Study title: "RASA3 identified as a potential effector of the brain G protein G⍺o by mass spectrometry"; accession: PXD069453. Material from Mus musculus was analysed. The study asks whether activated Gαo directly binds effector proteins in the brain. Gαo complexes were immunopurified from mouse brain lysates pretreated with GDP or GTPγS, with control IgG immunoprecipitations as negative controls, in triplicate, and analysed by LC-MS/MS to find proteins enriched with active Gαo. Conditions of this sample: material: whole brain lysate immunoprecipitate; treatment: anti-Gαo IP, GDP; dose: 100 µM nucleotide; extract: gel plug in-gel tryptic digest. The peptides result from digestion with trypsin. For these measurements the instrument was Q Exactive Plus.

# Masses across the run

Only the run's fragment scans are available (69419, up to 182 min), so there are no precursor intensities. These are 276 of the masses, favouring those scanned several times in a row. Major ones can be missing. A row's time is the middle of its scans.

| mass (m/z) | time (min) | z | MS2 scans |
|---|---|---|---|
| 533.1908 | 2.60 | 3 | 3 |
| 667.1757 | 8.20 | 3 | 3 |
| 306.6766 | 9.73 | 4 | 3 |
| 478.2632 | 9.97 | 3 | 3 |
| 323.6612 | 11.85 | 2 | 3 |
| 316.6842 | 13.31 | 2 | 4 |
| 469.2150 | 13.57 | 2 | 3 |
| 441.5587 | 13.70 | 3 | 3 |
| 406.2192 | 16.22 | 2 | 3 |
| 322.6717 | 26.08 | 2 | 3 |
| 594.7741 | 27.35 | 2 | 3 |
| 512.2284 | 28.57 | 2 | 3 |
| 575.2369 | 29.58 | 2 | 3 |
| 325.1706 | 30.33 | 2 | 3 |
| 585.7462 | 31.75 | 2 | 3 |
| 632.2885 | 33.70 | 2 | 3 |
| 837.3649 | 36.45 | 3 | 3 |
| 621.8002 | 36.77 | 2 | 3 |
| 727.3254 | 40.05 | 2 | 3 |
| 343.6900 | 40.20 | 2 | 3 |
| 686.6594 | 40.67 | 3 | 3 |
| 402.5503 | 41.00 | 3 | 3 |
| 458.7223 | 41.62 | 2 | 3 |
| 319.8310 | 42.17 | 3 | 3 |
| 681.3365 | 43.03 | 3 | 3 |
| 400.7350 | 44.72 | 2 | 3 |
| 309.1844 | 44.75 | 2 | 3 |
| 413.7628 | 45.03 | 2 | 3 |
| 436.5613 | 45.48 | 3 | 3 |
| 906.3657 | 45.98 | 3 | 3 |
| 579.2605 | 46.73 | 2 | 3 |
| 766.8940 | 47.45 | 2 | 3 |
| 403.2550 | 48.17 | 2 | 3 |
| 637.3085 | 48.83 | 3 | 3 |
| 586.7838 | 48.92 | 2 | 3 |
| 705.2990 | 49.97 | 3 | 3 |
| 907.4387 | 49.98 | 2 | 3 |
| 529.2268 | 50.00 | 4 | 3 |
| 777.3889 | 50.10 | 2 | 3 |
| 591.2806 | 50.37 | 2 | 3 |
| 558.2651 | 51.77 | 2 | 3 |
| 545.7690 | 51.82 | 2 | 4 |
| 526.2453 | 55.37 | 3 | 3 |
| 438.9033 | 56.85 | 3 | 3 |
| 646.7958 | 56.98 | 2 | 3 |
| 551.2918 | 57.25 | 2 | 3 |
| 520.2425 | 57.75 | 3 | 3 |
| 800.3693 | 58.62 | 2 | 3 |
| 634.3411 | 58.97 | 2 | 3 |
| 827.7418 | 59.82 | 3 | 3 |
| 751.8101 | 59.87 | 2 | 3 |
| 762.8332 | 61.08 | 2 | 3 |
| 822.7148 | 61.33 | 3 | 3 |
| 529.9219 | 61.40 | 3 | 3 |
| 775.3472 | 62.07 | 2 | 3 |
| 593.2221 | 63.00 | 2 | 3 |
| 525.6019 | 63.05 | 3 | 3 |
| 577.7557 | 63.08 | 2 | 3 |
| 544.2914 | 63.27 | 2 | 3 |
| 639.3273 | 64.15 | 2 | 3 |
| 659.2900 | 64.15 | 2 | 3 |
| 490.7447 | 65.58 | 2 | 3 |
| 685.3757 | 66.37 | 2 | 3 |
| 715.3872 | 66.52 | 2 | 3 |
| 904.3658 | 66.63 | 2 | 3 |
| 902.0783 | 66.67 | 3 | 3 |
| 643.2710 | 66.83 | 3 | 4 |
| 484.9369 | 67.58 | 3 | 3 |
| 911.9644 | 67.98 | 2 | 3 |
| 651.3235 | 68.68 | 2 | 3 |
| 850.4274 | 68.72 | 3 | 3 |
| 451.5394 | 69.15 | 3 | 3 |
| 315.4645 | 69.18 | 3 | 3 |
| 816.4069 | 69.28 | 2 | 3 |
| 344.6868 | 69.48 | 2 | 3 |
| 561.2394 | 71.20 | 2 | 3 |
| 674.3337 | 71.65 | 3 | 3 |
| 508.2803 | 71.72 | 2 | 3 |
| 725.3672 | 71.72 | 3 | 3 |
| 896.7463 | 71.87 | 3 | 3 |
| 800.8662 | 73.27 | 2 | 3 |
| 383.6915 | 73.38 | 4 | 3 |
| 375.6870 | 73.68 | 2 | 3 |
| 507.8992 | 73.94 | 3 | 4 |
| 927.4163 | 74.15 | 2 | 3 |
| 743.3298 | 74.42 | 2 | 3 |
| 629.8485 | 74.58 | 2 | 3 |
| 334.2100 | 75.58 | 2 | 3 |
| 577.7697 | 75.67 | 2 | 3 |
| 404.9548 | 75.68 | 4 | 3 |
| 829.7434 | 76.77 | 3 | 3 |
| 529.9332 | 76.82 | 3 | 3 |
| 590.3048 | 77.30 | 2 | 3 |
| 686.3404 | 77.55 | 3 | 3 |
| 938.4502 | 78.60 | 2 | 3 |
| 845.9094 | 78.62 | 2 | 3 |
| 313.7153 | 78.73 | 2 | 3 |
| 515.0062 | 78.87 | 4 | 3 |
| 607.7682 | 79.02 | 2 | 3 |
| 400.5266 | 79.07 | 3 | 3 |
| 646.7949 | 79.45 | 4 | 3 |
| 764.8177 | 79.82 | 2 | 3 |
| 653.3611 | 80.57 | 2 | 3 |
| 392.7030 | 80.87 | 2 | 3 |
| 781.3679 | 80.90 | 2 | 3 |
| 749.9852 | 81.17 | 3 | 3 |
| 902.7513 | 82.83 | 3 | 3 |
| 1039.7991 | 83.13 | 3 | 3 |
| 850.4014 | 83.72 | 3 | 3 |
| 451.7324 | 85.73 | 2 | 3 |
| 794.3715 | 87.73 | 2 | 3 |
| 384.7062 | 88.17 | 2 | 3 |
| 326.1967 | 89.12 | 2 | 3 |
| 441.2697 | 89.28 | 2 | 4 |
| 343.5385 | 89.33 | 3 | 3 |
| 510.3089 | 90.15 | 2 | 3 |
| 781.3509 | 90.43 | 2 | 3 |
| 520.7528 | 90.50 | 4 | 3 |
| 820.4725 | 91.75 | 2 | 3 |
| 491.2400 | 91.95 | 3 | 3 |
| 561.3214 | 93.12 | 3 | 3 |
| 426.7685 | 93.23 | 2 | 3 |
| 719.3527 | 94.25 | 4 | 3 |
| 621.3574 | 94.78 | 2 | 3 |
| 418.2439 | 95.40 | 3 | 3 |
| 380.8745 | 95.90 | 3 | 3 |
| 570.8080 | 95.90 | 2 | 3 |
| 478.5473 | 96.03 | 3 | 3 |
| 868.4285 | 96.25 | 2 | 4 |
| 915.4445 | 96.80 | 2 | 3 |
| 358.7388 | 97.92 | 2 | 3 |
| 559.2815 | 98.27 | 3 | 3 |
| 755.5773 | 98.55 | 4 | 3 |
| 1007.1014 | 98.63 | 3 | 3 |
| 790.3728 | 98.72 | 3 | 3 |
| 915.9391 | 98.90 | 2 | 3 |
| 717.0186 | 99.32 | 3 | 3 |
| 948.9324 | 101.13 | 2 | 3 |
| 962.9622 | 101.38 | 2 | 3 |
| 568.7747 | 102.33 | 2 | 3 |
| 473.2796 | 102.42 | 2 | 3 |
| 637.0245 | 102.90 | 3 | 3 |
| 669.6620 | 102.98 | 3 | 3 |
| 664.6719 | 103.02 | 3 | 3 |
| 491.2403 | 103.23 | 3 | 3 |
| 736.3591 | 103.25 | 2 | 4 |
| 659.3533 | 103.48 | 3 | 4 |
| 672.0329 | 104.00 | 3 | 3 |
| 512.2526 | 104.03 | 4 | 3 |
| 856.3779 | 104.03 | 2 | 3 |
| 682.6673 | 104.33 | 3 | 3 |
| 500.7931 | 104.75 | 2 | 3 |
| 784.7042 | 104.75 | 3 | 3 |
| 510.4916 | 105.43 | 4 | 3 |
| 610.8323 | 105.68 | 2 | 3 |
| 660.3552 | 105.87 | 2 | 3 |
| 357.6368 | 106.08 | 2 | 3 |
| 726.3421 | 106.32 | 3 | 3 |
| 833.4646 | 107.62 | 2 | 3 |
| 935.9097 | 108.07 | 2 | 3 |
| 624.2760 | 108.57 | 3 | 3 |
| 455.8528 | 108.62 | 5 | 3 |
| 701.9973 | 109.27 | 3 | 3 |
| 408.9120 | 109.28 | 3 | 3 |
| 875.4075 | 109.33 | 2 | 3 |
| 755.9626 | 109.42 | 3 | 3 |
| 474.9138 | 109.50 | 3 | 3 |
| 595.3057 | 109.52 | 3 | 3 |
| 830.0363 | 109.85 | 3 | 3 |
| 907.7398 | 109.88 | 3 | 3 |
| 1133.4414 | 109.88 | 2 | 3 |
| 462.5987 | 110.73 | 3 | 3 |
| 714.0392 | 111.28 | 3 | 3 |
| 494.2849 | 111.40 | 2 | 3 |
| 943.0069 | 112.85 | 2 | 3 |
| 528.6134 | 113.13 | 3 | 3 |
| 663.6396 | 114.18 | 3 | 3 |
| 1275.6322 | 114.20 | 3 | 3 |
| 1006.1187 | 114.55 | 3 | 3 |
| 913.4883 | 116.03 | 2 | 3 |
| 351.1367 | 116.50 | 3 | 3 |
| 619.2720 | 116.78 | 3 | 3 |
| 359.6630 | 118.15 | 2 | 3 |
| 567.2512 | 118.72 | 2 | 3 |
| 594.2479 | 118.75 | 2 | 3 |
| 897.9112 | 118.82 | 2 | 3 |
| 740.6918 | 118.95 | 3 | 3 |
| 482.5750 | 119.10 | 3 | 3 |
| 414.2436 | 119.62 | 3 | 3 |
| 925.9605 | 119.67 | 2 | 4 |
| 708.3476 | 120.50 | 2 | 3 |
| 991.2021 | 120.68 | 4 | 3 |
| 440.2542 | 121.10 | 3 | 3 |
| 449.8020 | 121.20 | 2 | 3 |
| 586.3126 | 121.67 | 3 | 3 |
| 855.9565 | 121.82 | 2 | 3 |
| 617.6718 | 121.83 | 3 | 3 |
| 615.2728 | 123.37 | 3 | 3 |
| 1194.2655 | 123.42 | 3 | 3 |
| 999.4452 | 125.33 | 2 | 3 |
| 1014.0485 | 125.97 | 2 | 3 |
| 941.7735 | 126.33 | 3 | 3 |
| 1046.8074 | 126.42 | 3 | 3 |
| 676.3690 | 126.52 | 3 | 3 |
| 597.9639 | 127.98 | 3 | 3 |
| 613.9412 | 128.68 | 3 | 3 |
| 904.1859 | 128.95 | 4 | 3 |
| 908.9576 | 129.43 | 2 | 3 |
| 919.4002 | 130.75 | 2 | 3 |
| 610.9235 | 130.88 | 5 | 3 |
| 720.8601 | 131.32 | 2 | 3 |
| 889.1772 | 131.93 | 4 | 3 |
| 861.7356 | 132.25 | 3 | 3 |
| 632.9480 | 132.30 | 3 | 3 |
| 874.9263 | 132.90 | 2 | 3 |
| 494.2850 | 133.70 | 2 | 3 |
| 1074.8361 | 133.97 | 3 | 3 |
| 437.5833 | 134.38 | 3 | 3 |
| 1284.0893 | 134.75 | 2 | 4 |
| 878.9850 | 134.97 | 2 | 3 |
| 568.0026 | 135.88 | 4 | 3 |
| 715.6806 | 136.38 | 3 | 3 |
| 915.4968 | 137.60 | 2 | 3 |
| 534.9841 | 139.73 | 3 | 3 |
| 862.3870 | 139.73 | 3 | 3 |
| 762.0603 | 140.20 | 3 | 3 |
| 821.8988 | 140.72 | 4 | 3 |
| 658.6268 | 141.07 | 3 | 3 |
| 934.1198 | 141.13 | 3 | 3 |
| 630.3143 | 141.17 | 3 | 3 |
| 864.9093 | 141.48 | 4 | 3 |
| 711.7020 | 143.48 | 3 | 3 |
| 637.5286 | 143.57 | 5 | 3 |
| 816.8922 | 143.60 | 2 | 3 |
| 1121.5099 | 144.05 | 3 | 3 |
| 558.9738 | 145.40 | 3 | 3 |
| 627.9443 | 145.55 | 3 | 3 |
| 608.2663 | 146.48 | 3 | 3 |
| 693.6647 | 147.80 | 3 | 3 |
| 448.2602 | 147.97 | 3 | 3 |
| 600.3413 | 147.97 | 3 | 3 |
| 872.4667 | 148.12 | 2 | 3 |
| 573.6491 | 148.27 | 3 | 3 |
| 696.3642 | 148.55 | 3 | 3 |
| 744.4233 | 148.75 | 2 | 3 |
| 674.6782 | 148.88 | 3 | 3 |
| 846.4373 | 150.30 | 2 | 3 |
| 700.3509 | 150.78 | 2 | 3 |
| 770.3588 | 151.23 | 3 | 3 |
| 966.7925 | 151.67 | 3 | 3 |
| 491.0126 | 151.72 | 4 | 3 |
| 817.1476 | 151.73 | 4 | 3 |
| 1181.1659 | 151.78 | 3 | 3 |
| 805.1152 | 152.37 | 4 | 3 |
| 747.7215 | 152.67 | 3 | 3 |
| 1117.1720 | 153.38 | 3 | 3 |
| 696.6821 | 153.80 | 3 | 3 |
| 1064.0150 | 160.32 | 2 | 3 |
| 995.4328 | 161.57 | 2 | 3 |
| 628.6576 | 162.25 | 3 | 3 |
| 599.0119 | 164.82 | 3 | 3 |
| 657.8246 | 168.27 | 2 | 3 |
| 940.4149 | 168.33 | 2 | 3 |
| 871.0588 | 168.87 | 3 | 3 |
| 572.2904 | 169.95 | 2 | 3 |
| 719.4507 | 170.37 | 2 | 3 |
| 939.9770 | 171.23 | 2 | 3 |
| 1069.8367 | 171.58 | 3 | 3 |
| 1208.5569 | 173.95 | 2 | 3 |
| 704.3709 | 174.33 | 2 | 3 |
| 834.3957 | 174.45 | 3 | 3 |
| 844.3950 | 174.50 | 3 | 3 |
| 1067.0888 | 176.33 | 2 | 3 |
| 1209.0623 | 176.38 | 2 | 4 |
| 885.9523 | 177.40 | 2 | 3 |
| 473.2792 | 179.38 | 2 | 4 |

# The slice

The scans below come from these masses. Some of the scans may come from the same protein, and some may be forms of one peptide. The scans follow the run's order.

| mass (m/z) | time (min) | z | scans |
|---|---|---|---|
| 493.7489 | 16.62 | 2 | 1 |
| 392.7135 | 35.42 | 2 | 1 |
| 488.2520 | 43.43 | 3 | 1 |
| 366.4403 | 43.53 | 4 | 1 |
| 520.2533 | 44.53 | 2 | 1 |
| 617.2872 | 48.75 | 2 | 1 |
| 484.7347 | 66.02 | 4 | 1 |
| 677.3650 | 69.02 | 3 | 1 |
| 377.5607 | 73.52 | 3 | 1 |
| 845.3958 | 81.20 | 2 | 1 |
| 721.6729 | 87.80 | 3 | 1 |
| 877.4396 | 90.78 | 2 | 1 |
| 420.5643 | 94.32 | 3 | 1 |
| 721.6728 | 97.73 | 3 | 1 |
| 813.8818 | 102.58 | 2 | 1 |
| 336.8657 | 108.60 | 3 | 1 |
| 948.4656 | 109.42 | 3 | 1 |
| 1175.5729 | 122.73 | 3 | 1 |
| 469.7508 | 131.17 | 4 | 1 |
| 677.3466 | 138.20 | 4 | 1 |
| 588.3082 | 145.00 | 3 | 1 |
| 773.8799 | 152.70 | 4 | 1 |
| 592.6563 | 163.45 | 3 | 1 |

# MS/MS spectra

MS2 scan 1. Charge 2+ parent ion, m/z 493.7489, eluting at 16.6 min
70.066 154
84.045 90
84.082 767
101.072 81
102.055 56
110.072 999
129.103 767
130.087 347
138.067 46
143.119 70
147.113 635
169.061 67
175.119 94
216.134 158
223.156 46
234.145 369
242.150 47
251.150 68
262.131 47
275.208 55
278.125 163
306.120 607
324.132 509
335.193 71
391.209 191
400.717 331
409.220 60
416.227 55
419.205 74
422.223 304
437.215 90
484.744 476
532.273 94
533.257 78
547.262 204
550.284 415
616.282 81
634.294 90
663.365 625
Identified fragments: 110.072 -> imm. H, 84.082 -> imm. K-NH3, 129.103 -> y1-H2O, 147.113 -> y1, 663.365 -> y6, 306.120 -> b3-H2O, 324.132 -> b3, 484.744 -> parent-H2O 2+, 550.284 -> y5, 234.145 -> y2, 130.087 -> y1-NH3, 400.717 -> y7 2+, 422.223 -> y4, 547.262 -> b5-H2O, 216.134 -> y2-H2O, 532.273 -> y5-H2O, 84.045 -> imm. E-H2O, 437.215 -> b4, 634.294 -> b6-H2O, 101.072 -> imm. Q, 533.257 -> y5-NH3, 419.205 -> b4-H2O, 335.193 -> y3, 251.150 -> int HL, 169.061 -> b2-H2O, 409.220 -> a4, 102.055 -> a1, 242.150 -> int LQ, 223.156 -> int HL-CO
Ranking:
#1 EGHLQSTSK | 99%
Protein: Myosin phosphatase Rho-interacting protein (Mprip, Q5SWZ5)

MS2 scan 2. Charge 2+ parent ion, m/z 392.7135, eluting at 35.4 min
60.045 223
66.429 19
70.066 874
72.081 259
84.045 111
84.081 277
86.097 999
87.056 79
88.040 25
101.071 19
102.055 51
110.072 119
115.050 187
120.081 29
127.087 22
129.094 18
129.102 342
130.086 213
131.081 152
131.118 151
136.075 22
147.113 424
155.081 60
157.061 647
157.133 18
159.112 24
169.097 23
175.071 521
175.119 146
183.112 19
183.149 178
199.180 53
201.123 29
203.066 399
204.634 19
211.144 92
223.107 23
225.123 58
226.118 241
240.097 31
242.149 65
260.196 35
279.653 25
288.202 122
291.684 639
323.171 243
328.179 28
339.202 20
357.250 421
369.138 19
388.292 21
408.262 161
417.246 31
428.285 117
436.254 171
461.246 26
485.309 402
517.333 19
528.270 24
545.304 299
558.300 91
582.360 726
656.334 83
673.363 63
Identified fragments: 86.097 -> imm. L/I, 70.066 -> imm. P, 582.360 -> y6, 291.684 -> y6 2+, 175.071 -> a2, 147.113 -> y1, 357.250 -> y3, 485.309 -> y5, 203.066 -> b2, 129.102 -> y1-H2O, 84.081 -> imm. K-NH3, 323.171 -> int PGAP, 226.118 -> int PGA, 60.045 -> a1, 130.086 -> y1-NH3, 183.149 -> int PI-CO, 436.254 -> int PGAPI, 428.285 -> y4, 211.144 -> int PI, 155.081 -> int PG, 260.196 -> y2, 88.040 -> imm. D, 169.097 -> int AP, 127.087 -> int PG-CO, 339.202 -> int GAPI
Ranking:
#1 SDPGAPIK | 99%
Protein: Myosin phosphatase Rho-interacting protein (Mprip, Q5SWZ5)

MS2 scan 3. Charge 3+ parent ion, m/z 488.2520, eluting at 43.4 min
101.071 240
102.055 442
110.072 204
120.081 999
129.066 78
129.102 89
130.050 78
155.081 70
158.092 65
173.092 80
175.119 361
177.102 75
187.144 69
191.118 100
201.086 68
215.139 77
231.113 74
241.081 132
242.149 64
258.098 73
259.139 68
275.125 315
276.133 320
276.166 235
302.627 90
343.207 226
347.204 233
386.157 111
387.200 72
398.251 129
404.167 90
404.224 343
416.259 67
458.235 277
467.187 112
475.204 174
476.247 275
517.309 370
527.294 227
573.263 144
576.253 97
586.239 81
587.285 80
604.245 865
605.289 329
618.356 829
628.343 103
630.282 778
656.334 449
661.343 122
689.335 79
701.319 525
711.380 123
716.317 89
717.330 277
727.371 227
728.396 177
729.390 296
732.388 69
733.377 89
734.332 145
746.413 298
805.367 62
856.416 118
Identified fragments: 604.245 -> b5, 618.356 -> y5, 102.055 -> imm. E, 517.309 -> y4, 175.119 -> y1, 404.224 -> y3, 275.125 -> b2, 746.413 -> y6, 729.390 -> y6-NH3, 717.330 -> b6, 101.071 -> imm. Q, 276.166 -> y2, 110.072 -> imm. H, 475.204 -> b4, 467.187 -> int HEAE, 386.157 -> b3-H2O, 576.253 -> a5, 302.627 -> b5 2+, 404.167 -> b3, 586.239 -> b5-H2O, 689.335 -> a6, 387.200 -> y3-NH3, 259.139 -> y2-NH3, 158.092 -> y1-NH3
Ranking:
#1 HHEAEIQTLQTR | 99%
Protein: Myosin phosphatase Rho-interacting protein (Mprip, Q5SWZ5)
Probably mixed in: RQLEEAEEEATR [z=3] - 347.204 -> y3, 398.251 -> b3, 476.247 -> y4, 527.294 -> b4, 605.289 -> y5, 656.334 -> b5, 727.371 -> b6, 734.332 -> y6, 805.367 -> y7, 856.416 -> b7

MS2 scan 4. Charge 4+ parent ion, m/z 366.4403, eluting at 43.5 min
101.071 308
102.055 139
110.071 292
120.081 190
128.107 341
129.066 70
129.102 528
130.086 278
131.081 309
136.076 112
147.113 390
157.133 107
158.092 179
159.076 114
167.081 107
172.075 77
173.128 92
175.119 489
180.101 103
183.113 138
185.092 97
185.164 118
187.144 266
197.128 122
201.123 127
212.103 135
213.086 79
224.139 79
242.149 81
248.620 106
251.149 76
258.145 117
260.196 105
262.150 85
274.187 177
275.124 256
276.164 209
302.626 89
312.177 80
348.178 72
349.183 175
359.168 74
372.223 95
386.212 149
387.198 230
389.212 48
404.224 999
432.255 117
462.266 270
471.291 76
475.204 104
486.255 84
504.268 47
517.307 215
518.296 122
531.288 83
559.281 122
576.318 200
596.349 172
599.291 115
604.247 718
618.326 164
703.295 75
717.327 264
The same neutral mass as scan 3, at another charge and at about the same time. Recurring here: that scan's b4, b5, b5 2+, b6, y1, y2, y3 and y4.
Identified fragments: 404.224 -> y3, 604.247 -> b5, 175.119 -> y1, 101.071 -> imm. Q, 110.071 -> imm. H, 717.327 -> b6, 275.124 -> b2, 387.198 -> y3-NH3, 517.307 -> y4, 276.164 -> y2, 158.092 -> y1-NH3, 386.212 -> y3-H2O, 102.055 -> imm. E, 159.076 -> b4 3+, 475.204 -> b4, 302.626 -> b5 2+, 486.255 -> y8-NH3 2+, 359.168 -> b6 2+
Ranking:
#1 HHEAEIQTLQTR | 99%
Protein: Myosin phosphatase Rho-interacting protein (Mprip, Q5SWZ5)

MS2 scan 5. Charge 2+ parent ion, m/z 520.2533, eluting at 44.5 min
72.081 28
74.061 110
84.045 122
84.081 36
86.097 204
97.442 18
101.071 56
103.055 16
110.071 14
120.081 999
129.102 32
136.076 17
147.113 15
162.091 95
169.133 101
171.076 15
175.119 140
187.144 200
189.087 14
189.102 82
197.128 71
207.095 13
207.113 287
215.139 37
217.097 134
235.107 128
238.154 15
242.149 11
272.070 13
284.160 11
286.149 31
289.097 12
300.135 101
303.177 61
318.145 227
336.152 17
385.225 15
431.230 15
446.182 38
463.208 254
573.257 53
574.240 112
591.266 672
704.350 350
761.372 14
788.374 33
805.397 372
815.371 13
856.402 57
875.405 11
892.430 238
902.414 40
Identified fragments: 120.081 -> imm. F, 591.266 -> y4, 805.397 -> y6, 704.350 -> y5, 207.113 -> a2, 463.208 -> y3, 892.430 -> y7, 318.145 -> b3-H2O, 86.097 -> imm. L/I, 187.144 -> int TI-CO, 175.119 -> y1, 217.097 -> b2-H2O, 235.107 -> b2, 84.045 -> imm. Q-NH3, 574.240 -> y4-NH3, 74.061 -> imm. T, 197.128 -> int TI-H2O, 303.177 -> y2, 101.071 -> imm. Q, 573.257 -> y4-H2O, 446.182 -> y3-NH3, 215.139 -> int TI, 788.374 -> y6-NH3, 286.149 -> y2-NH3, 336.152 -> b3, 431.230 -> b4-H2O, 171.076 -> int ST-H2O, 189.087 -> int ST, 289.097 -> int QC[Carbamidomethyl], 875.405 -> y7-NH3, 242.149 -> int IQ
Ranking:
#1 FSTIQC[Carbamidomethyl]QR | 99%
Protein: Myosin phosphatase Rho-interacting protein (Mprip, Q5SWZ5)

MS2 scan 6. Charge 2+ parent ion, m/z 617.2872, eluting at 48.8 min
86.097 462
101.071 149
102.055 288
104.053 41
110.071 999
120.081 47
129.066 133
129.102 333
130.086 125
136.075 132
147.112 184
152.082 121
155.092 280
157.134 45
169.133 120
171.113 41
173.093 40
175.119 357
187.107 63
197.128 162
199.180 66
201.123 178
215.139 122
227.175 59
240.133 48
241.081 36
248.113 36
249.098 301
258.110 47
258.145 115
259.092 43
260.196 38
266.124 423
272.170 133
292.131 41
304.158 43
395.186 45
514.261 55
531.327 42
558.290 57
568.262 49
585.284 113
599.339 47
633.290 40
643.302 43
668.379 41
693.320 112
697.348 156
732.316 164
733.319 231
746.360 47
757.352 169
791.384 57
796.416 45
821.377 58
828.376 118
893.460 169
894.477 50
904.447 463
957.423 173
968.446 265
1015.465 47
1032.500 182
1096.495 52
Identified fragments: 110.071 -> imm. H, 904.447 -> y7-CH4SO, 86.097 -> imm. L/I, 266.124 -> b2, 175.119 -> y1, 249.098 -> b2-NH3, 102.055 -> imm. E, 968.446 -> y7, 1032.500 -> y8-CH4SO, 101.071 -> imm. Q, 585.284 -> parent-CH4SO 2+, 693.320 -> y5, 821.377 -> y6, 1096.495 -> y8, 120.081 -> imm. F, 395.186 -> b3-H2O, 304.158 -> y2, 104.053 -> imm. M, 248.113 -> b2-H2O
Ranking:
#1 HQFQELM[Oxidation]ER | 99%
Protein: Myosin phosphatase Rho-interacting protein (Mprip, Q5SWZ5)
Probably mixed in: LREDENAEPVGTTYQK [z=3] - 147.112 -> y1, 514.261 -> b4, 643.302 -> b5, 697.348 -> y6, 796.416 -> y7, 828.376 -> b7, 957.423 -> b8

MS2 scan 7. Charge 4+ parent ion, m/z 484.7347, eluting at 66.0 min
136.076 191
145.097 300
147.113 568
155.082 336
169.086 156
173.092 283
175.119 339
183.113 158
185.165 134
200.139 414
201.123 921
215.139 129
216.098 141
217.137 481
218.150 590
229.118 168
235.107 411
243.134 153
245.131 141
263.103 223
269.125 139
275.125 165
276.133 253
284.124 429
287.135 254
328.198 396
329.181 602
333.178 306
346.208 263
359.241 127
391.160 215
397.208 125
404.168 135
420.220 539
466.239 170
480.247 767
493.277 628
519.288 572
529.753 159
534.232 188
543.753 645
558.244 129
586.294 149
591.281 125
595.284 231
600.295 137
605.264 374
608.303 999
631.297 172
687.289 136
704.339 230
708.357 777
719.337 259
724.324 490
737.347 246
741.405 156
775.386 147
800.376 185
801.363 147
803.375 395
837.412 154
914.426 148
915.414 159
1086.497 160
Identified fragments: 608.303 -> y5, 201.123 -> y2-NH3, 543.753 -> b10 2+, 493.277 -> y4, 329.181 -> y3-NH3, 218.150 -> y2, 147.113 -> y1, 284.124 -> int PGE, 200.139 -> y2-H2O, 235.107 -> int DF-CO, 328.198 -> y3-H2O, 803.375 -> b7, 155.082 -> b2-H2O, 145.097 -> a2, 173.092 -> b2, 346.208 -> y3, 719.337 -> y6-H2O, 287.135 -> b3, 276.133 -> int FQ, 737.347 -> y6, 704.339 -> y12 2+, 263.103 -> int DF, 391.160 -> int DFQ, 275.125 -> int HH, 1086.497 -> b10, 243.134 -> int IE, 775.386 -> a7, 216.098 -> int TN, 269.125 -> b3-H2O, 600.295 -> b11 2+, 404.168 -> int EHH, 215.139 -> int IE-CO, 397.208 -> int PGEL, 591.281 -> y5-NH3
Ranking:
#1 ATNIEHHPGELEDFQAK | 99%
Protein: Myosin phosphatase Rho-interacting protein (Mprip, Q5SWZ5)

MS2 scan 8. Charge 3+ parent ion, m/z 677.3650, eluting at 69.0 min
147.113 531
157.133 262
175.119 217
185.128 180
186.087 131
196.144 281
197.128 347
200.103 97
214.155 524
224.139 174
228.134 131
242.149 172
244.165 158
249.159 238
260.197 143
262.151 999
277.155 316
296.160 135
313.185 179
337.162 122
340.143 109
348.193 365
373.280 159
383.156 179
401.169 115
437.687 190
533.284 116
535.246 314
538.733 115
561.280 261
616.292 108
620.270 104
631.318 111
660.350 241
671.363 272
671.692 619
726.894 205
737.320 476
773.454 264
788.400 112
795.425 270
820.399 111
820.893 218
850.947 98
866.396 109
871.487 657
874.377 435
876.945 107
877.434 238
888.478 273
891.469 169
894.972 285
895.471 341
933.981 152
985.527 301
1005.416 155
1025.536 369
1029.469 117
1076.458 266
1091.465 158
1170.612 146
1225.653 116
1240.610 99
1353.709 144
Identified fragments: 671.692 -> parent-NH3 3+, 147.113 -> y1, 214.155 -> a2, 1025.536 -> y8, 895.471 -> y15 2+ 13C, 894.972 -> y15 2+, 888.478 -> y7, 671.363 -> parent-H2O 3+, 795.425 -> y13 2+, 773.454 -> y6, 157.133 -> int LA-CO, 561.280 -> b5-NH3, 660.350 -> b6-NH3, 877.434 -> b15-NH3 2+, 820.893 -> b14-NH3 2+, 726.894 -> y12 2+, 185.128 -> int LA, 313.185 -> b3, 224.139 -> b2-H2O, 242.149 -> b2, 373.280 -> y3, 933.981 -> b16-NH3 2+, 1353.709 -> y11, 260.197 -> y2, 296.160 -> b3-NH3, 228.134 -> int VQ, 337.162 -> int AQH, 1225.653 -> y10, 788.400 -> b7-NH3, 820.399 -> b14-H2O 2+, 876.945 -> b15-H2O 2+, 1240.610 -> b11-NH3, 850.947 -> y14-NH3 2+, 200.103 -> int AQ
Ranking:
#1 QLAQHVQSLHDERDLIK | 99%
Protein: Myosin phosphatase Rho-interacting protein (Mprip, Q5SWZ5)

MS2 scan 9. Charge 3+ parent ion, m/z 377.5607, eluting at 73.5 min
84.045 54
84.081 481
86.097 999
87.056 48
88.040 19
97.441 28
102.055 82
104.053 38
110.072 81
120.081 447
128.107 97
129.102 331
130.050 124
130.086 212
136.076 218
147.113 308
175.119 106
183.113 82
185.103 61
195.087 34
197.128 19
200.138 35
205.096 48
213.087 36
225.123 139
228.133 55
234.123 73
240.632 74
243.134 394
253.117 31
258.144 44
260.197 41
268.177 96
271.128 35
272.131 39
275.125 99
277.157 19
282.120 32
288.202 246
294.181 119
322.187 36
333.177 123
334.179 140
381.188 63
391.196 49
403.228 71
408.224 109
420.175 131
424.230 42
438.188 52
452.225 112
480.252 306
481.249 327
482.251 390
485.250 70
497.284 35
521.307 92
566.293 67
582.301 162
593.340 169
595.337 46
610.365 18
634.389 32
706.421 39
Identified fragments: 86.097 -> imm. L/I, 84.081 -> imm. K-NH3, 120.081 -> imm. F, 129.102 -> y1-H2O, 147.113 -> y1, 480.252 -> b4-NH3, 130.086 -> y1-NH3, 593.340 -> b5-NH3, 294.181 -> y2, 408.224 -> y3, 268.177 -> b2-NH3, 521.307 -> y4, 240.632 -> b4-NH3 2+, 391.196 -> y3-NH3, 87.056 -> imm. N, 706.421 -> b6-NH3, 497.284 -> b4, 634.389 -> y5, 88.040 -> imm. D, 277.157 -> y2-NH3, 610.365 -> b5
Ranking:
#1 KRPDLLNFK | 99%
Protein: Myosin phosphatase Rho-interacting protein (Mprip, Q5SWZ5)

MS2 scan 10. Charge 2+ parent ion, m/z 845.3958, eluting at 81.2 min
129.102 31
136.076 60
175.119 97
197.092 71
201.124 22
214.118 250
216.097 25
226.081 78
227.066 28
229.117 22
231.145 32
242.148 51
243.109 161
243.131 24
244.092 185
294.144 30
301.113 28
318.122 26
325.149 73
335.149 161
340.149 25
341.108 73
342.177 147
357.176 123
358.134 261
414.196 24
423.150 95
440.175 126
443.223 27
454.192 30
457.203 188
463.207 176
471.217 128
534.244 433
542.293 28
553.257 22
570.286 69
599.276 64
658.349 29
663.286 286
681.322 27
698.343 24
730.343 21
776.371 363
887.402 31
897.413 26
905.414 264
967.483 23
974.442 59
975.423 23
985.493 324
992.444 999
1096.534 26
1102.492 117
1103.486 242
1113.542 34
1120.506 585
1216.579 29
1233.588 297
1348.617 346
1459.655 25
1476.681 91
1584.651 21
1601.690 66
Identified fragments: 992.444 -> y8, 1120.506 -> y9, 534.244 -> y4, 776.371 -> y6, 1348.617 -> y11, 1233.588 -> y10, 663.286 -> y5, 905.414 -> y7, 358.134 -> int NQD, 214.118 -> b2, 1103.486 -> y9-NH3, 457.203 -> b4, 244.092 -> int QD, 463.207 -> y3, 243.109 -> int NQ, 335.149 -> y2, 342.177 -> b3, 471.217 -> int NQDL, 440.175 -> b4-NH3, 357.176 -> int QDL, 1102.492 -> y9-H2O, 175.119 -> y1, 1476.681 -> y12, 325.149 -> b3-NH3, 197.092 -> b2-NH3, 570.286 -> b5, 974.442 -> y8-H2O, 242.148 -> int LQ, 887.402 -> y7-H2O, 542.293 -> a5, 681.322 -> b6-NH3, 318.122 -> y2-NH3, 216.097 -> int QS, 1459.655 -> y12-NH3, 698.343 -> b6, 243.131 -> int EL, 975.423 -> y8-NH3, 229.117 -> int DL, 201.124 -> int DL-CO, 553.257 -> b5-NH3
Ranking:
#1 VNQDLQSELEAQC[Carbamidomethyl]R | 99%
Protein: Myosin phosphatase Rho-interacting protein (Mprip, Q5SWZ5)

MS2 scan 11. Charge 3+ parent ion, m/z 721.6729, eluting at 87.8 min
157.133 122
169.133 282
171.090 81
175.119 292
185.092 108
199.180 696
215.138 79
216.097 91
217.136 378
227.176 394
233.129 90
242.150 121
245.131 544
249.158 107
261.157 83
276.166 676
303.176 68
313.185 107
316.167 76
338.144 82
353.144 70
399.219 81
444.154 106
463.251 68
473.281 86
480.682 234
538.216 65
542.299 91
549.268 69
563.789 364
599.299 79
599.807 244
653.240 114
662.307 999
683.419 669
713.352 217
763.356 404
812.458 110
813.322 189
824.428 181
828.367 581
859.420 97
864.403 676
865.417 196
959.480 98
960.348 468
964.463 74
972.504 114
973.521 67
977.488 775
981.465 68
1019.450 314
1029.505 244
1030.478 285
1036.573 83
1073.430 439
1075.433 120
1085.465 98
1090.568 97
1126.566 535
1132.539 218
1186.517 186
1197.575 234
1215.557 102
Identified fragments: 662.307 -> y6, 977.488 -> y9, 276.166 -> y2, 864.403 -> y8, 960.348 -> b8, 1073.430 -> b9, 763.356 -> y7, 175.119 -> y1, 480.682 -> b8 2+, 813.322 -> b7, 1186.517 -> b10, 959.480 -> y9-H2O, 1090.568 -> y10, 338.144 -> b3
Ranking:
#1 AEHMETNM[Oxidation]LILTTPSSDTR | 75%
#2 AEHM[Oxidation]ETNMLILTTPSSDTR | 20%
Protein: Myosin phosphatase Rho-interacting protein (Mprip, Q5SWZ5)

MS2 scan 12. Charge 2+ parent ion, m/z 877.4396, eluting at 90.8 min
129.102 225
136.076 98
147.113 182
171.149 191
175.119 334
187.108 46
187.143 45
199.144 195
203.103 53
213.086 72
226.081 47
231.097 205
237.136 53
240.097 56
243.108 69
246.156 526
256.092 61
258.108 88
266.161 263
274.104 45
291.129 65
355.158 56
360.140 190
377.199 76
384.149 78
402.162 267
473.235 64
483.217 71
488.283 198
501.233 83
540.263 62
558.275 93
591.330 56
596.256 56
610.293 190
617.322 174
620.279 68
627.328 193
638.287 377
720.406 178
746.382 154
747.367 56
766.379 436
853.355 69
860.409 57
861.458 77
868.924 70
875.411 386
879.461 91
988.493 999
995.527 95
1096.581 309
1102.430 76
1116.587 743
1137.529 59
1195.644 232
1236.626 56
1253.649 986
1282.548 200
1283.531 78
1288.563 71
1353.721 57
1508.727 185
Identified fragments: 988.493 -> y8, 1253.649 -> y10, 1116.587 -> y9, 246.156 -> y2, 766.379 -> b7, 875.411 -> y7, 638.287 -> b6, 175.119 -> y1, 402.162 -> b4, 266.161 -> int HK, 488.283 -> y4, 627.328 -> y10 2+, 610.293 -> a6, 1508.727 -> b13, 617.322 -> y5, 879.461 -> b8, 258.108 -> int EQ, 501.233 -> b5, 384.149 -> b4-H2O, 861.458 -> b8-H2O, 483.217 -> b5-H2O, 868.924 -> parent-NH3 2+, 620.279 -> b6-H2O, 473.235 -> a5, 256.092 -> b3-H2O, 1236.626 -> y10-NH3, 240.097 -> int EQ-H2O, 237.136 -> int VH, 274.104 -> b3
Ranking:
#1 GSEQVHKLEEELEAR | 99%
Protein: Myosin phosphatase Rho-interacting protein (Mprip, Q5SWZ5)

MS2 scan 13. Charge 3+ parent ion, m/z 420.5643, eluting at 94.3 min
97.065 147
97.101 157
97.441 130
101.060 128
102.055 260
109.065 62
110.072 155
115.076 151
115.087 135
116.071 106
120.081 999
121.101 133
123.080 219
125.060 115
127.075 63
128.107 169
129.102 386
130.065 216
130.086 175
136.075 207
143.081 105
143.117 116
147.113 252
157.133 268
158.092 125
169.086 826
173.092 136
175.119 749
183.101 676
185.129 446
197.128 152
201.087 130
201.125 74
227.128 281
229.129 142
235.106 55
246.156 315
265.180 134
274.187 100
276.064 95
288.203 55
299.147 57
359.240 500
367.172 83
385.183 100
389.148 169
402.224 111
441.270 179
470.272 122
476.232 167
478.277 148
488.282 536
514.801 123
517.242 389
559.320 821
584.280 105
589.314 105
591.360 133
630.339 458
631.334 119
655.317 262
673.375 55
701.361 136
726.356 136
Identified fragments: 559.320 -> y5, 175.119 -> y1, 488.282 -> y4, 359.240 -> y3, 630.339 -> parent 2+, 517.242 -> b4, 246.156 -> y2, 102.055 -> imm. E, 389.148 -> int IC[Carbamidomethyl]D, 229.129 -> y2-NH3, 701.361 -> b6, 158.092 -> y1-NH3, 470.272 -> y4-H2O
Ranking:
#1 KIC[Carbamidomethyl]DIAAELAR | 99%
Protein: Importin-5 (Ipo5, Q8BKC5)

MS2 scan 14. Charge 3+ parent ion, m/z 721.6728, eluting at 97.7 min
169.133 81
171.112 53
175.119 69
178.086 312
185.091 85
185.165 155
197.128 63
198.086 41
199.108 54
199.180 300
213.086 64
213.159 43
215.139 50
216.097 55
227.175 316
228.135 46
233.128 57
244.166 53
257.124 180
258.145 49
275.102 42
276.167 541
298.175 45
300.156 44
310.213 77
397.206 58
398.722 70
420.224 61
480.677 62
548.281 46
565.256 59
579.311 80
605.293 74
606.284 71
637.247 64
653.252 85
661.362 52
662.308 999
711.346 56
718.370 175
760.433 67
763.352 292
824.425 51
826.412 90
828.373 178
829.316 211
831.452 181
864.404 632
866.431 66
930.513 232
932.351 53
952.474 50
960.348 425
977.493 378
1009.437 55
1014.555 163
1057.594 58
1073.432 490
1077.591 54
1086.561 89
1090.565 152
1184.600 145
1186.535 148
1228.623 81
Identified fragments: 662.308 -> y6, 864.404 -> y8, 276.167 -> y2, 1073.432 -> b9, 960.348 -> b8, 977.493 -> y9, 227.175 -> int LI, 199.180 -> int LI-CO, 763.352 -> y7, 829.316 -> b7, 1090.565 -> y10, 1186.535 -> b10, 185.091 -> int PS, 175.119 -> y1, 197.128 -> int LT-H2O, 480.677 -> b8 2+, 565.256 -> y5, 1009.437 -> b9-CH4SO, 216.097 -> int TN, 199.108 -> int TP, 932.351 -> a8, 171.112 -> int TP-CO, 215.139 -> int LT, 300.156 -> int TTP, 198.086 -> int TN-H2O
Ranking:
#1 AEHM[Oxidation]ETNMLILTTPSSDTR | 98%
Protein: Myosin phosphatase Rho-interacting protein (Mprip, Q5SWZ5)

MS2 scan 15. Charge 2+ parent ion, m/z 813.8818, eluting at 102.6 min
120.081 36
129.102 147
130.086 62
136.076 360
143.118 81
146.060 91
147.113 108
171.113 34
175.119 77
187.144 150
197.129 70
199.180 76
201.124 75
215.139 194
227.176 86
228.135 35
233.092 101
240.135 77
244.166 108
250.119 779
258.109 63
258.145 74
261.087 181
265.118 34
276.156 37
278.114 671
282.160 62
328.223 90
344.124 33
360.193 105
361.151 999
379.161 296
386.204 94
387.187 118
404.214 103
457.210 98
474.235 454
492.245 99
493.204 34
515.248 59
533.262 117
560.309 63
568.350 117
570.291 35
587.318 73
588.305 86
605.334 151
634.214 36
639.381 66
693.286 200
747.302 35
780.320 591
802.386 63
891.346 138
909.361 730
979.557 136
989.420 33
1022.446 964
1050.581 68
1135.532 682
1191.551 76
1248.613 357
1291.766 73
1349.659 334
Identified fragments: 361.151 -> b3-H2O, 1022.446 -> y8, 250.119 -> a2, 909.361 -> y7, 1135.532 -> y9, 278.114 -> b2, 780.320 -> y6, 474.235 -> b4-H2O, 136.076 -> imm. Y, 1248.613 -> y10, 1349.659 -> y11, 379.161 -> b3, 693.286 -> y5, 215.139 -> int TL, 261.087 -> b2-NH3, 605.334 -> b5, 187.144 -> int TL-CO, 129.102 -> y1-H2O, 891.346 -> y7-H2O, 387.187 -> y3-NH3, 533.262 -> y4, 147.113 -> y1, 404.214 -> y3, 492.245 -> b4, 386.204 -> y3-H2O, 328.223 -> int TLL, 227.176 -> int LL, 588.305 -> b5-NH3, 199.180 -> int LL-CO, 258.145 -> y2-H2O, 587.318 -> b5-H2O, 197.129 -> int TL-H2O, 258.109 -> int EQ, 130.086 -> y1-NH3, 515.248 -> y4-H2O, 276.156 -> y2, 265.118 -> int YT
Ranking:
#1 NYTLLLESC[Carbamidomethyl]EQEK | 90%
Protein: Myosin phosphatase Rho-interacting protein (Mprip, Q5SWZ5)

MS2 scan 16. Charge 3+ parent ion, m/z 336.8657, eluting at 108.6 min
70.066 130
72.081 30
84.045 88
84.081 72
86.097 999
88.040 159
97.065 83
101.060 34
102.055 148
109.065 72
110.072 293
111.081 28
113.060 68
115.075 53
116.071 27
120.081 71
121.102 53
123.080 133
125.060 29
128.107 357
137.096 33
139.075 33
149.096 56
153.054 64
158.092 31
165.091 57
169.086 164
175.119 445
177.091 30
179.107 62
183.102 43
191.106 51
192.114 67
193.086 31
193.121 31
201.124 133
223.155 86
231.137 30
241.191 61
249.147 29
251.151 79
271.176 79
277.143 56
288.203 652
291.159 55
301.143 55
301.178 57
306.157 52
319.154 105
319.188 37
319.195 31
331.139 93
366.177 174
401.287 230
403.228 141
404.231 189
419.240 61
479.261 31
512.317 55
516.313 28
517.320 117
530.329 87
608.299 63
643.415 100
Identified fragments: 86.097 -> imm. L/I, 288.203 -> y2, 175.119 -> y1, 110.072 -> imm. H, 401.287 -> y3, 366.177 -> b3, 88.040 -> a1, 102.055 -> imm. E, 201.124 -> a2, 643.415 -> y5, 84.045 -> imm. E-H2O, 530.329 -> y4, 223.155 -> int LH-CO, 271.176 -> y2-NH3, 251.151 -> int LH, 608.299 -> b5, 512.317 -> y4-H2O, 479.261 -> b4, 158.092 -> y1-NH3
Ranking:
#1 DLHLEILR | 99%
Protein: Coiled-coil domain containing 92B (Ccdc92b, Q5SUE3)

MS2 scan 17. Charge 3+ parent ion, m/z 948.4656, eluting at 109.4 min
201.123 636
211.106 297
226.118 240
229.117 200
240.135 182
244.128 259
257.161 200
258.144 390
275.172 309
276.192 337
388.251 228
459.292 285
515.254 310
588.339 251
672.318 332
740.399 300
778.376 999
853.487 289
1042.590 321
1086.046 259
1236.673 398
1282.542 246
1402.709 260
Identified fragments: 201.123 -> a2, 1236.673 -> y11, 258.144 -> y2-NH3, 672.318 -> b6, 1042.590 -> y9, 275.172 -> y2, 211.106 -> b2-H2O, 459.292 -> y4, 1086.046 -> y19 2+, 244.128 -> int DK, 588.339 -> y5, 388.251 -> y3, 257.161 -> y2-H2O, 229.117 -> b2
Ranking:
#1 EVEDKASAYEDQLQGHVQQVEALQK at M+1 | 90%
Protein: Myosin phosphatase Rho-interacting protein (Mprip, Q5SWZ5)

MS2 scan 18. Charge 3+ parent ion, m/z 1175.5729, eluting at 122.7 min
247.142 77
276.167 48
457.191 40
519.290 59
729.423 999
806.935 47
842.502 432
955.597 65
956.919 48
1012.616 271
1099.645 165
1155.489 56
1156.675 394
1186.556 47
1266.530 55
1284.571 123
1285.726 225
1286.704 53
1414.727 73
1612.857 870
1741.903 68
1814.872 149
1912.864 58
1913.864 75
Identified fragments: 729.423 -> y7, 1612.857 -> y16, 842.502 -> y8, 1156.675 -> y12, 1012.616 -> y10, 1285.726 -> y13, 1099.645 -> y11, 1814.872 -> b17-H3PO4, 1284.571 -> b11, 247.142 -> b2, 1913.864 -> b17 13C, 1414.727 -> y14, 1741.903 -> y17, 955.597 -> y9, 519.290 -> y5, 1912.864 -> b17, 1155.489 -> b10, 1266.530 -> b11-H2O, 276.167 -> y2, 956.919 -> b17 2+, 806.935 -> y16 2+, 1186.556 -> b11-H3PO4, 457.191 -> int EPTE
Ranking:
#1 FVSDS[Phospho]PKDAKEPLSTTEPTEEGSGILPLGSVTR | 60%
#2 FVS[Phospho]DSPKDAKEPLSTTEPTEEGSGILPLGSVTR | 15%
#3 FVSDSPKDAKEPLS[Phospho]TTEPTEEGSGILPLGSVTR | 5%
#4 something unlisted | 20%
Protein: Myosin phosphatase Rho-interacting protein (Mprip, Q5SWZ5)

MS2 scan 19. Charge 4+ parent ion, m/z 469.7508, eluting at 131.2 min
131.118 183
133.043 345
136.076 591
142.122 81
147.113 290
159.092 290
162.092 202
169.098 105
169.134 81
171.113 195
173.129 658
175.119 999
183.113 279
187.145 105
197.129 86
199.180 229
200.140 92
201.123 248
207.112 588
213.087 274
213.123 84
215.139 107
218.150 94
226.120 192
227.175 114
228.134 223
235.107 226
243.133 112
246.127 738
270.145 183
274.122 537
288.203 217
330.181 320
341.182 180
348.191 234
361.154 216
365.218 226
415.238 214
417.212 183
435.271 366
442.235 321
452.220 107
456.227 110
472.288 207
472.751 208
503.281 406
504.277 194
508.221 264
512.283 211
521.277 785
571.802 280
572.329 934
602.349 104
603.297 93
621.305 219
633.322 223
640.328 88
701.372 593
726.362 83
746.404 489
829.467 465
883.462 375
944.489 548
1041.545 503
Identified fragments: 175.119 -> y1, 572.329 -> y4, 521.277 -> y8 2+, 246.127 -> int LC[Carbamidomethyl]-CO, 173.129 -> int SL-CO, 701.372 -> y5, 207.112 -> a2, 944.489 -> y7, 274.122 -> int LC[Carbamidomethyl], 1041.545 -> y8, 829.467 -> y6, 435.271 -> y3, 133.043 -> imm. C(cam), 330.181 -> b3-H2O, 571.802 -> y9 2+, 183.113 -> int SL-H2O, 213.087 -> int PD, 508.221 -> b4, 201.123 -> int SL, 348.191 -> b3, 199.180 -> int IL-CO, 235.107 -> b2, 621.305 -> b5, 288.203 -> y2, 361.154 -> int SLC[Carbamidomethyl], 415.238 -> y6 2+, 472.751 -> y7 2+, 341.182 -> int PDK, 227.175 -> int IL, 215.139 -> int LT, 187.145 -> int LT-CO, 603.297 -> b5-H2O, 197.129 -> int LT-H2O
Ranking:
#1 FSLC[Carbamidomethyl]ILTPDKEHFIR | 99%
Protein: Myosin phosphatase Rho-interacting protein (Mprip, Q5SWZ5)

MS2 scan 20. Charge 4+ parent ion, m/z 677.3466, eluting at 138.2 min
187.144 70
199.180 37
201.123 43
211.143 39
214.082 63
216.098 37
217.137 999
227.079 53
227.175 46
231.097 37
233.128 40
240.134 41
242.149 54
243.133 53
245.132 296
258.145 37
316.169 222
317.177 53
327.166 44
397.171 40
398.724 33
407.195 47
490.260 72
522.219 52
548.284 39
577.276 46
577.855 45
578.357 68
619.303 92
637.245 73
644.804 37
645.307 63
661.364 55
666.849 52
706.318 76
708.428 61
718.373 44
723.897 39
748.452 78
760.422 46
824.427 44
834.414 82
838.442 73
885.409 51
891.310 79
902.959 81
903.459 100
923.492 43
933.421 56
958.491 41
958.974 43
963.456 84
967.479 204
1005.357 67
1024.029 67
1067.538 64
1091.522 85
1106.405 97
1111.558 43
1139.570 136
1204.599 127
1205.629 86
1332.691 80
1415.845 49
Identified fragments: 217.137 -> a2, 245.132 -> b2, 316.169 -> b3, 967.479 -> y15 2+, 1139.570 -> y19 2+, 1204.599 -> y9, 903.459 -> y14 2+ 13C, 1091.522 -> y8, 963.456 -> y7, 834.414 -> y6, 902.959 -> y14 2+, 1332.691 -> y10, 706.318 -> y5, 838.442 -> y13 2+, 1024.029 -> y16 2+, 1067.538 -> y17 2+, 242.149 -> int LQ, 243.133 -> int LE, 666.849 -> y10 2+, 577.276 -> y4, 958.974 -> y15-NH3 2+, 201.123 -> int SL, 240.134 -> int EK-H2O, 231.097 -> int ET, 258.145 -> int EK
Ranking:
#1 MIALGSSLEETEIKLQEKEEC[Carbamidomethyl]LR | 99%
Protein: Myosin phosphatase Rho-interacting protein (Mprip, Q5SWZ5)

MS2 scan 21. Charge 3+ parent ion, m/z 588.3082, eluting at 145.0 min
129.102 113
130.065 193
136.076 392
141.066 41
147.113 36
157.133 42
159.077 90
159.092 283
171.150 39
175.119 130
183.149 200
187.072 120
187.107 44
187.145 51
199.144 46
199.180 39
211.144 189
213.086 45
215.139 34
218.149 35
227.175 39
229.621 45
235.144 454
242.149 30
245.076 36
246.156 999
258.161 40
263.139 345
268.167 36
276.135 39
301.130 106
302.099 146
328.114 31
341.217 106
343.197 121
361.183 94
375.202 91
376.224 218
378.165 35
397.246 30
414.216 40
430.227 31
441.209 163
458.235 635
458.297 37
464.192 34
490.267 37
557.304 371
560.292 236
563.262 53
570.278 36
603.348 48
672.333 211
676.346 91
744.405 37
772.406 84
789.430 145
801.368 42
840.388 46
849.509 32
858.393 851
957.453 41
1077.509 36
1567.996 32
Identified fragments: none made
Ranking: none found

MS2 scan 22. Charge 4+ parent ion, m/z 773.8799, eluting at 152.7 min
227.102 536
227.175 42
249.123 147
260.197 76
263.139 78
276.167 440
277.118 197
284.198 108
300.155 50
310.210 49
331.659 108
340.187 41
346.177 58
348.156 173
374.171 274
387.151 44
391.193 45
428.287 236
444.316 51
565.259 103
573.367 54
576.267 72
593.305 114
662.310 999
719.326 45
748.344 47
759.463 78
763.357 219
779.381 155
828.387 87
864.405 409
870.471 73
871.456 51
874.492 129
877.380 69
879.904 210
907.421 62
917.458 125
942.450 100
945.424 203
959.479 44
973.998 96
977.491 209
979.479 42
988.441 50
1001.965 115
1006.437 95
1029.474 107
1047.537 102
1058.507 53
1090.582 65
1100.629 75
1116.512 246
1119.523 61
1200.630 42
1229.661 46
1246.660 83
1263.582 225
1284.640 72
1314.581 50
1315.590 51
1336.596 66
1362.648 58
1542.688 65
Against scan 14, this peptide measures about 929.49 Da heavier. Shared peaks include that scan's y2, y5, y6, y7, y8, y9 and y10. Shifted by that mass, divided by the ion's charge: that scan's b8 2+ to 945.424 (b16 2+ here).
Identified fragments: 662.310 -> y6, 276.167 -> y2, 864.405 -> y8, 374.171 -> y3-NH3, 763.357 -> y7, 879.904 -> b15 2+, 977.491 -> y9, 945.424 -> b16 2+, 277.118 -> b2, 348.156 -> b3, 249.123 -> a2, 1001.965 -> b17 2+, 331.659 -> y6 2+, 565.259 -> y5, 576.267 -> b5, 1090.582 -> y10, 1058.507 -> b18 2+, 300.155 -> int ALD, 391.193 -> y3, 387.151 -> int PSSD, 959.479 -> y9-H2O, 227.175 -> int LI
Ranking:
#1 FEALDIEKAEHMETNMLILTTPSSDTR | 99%
Protein: Myosin phosphatase Rho-interacting protein (Mprip, Q5SWZ5)

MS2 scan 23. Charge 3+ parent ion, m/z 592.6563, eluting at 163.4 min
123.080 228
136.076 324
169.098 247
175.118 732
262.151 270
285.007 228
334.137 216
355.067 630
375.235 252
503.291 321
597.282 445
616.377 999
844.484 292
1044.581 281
Identified fragments: 616.377 -> y5, 175.118 -> y1, 136.076 -> imm. Y, 503.291 -> y4, 844.484 -> y7, 262.151 -> y2, 375.235 -> y3, 169.098 -> int PA, 334.137 -> b3-H2O
Ranking:
#1 YTSVPALAEDILQLSR | 90%
Protein: Mitoguardin 2 (Miga2, Q8BK03)

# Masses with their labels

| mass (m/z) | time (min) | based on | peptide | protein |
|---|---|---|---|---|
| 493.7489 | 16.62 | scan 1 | EGHLQSTSK | Mprip |
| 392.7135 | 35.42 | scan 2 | SDPGAPIK | Mprip |
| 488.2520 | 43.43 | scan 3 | HHEAEIQTLQTR | Mprip |
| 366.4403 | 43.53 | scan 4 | HHEAEIQTLQTR | Mprip |
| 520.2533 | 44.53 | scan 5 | FSTIQC[Carbamidomethyl]QR | Mprip |
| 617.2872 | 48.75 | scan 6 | HQFQELM[Oxidation]ER | Mprip |
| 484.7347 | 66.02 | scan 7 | ATNIEHHPGELEDFQAK | Mprip |
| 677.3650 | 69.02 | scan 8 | QLAQHVQSLHDERDLIK | Mprip |
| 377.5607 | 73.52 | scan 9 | KRPDLLNFK | Mprip |
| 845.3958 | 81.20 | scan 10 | VNQDLQSELEAQC[Carbamidomethyl]R | Mprip |
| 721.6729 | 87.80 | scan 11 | AEHMETNM[Oxidation]LILTTPSSDTR (site uncertain) | Mprip |
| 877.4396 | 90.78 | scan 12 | GSEQVHKLEEELEAR | Mprip |
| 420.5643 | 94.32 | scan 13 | KIC[Carbamidomethyl]DIAAELAR | Ipo5 |
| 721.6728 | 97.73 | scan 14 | AEHM[Oxidation]ETNMLILTTPSSDTR | Mprip |
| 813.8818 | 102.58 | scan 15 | NYTLLLESC[Carbamidomethyl]EQEK | Mprip |
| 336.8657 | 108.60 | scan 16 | DLHLEILR | Ccdc92b |
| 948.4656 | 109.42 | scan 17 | EVEDKASAYEDQLQGHVQQVEALQK at M+1 | Mprip |
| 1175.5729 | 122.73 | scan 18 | FVSDS[Phospho]PKDAKEPLSTTEPTEEGSGILPLGSVTR (site uncertain) | Mprip |
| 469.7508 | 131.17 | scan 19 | FSLC[Carbamidomethyl]ILTPDKEHFIR | Mprip |
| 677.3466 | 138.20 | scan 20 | MIALGSSLEETEIKLQEKEEC[Carbamidomethyl]LR | Mprip |
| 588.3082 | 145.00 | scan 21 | not assigned | - |
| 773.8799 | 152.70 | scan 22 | FEALDIEKAEHMETNMLILTTPSSDTR | Mprip |
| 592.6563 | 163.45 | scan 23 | YTSVPALAEDILQLSR | Miga2 |

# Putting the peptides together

- Scans 1, 2, 3, 4, 5, 6, 7, 8, 9, 10, 11, 12, 14, 15, 17, 18, 19, 20 and 22: 17 peptides of Myosin phosphatase Rho-interacting protein (Mprip, Q5SWZ5). These scans cover residues 117-131, 307-333, 345-353, 701-714, 739-750, 866-878, 887-911, 920-934, 940-965, 1040-1062, 1064-1096, 1142-1158, 1164-1171 and 1295-1311 of its 2269 residues.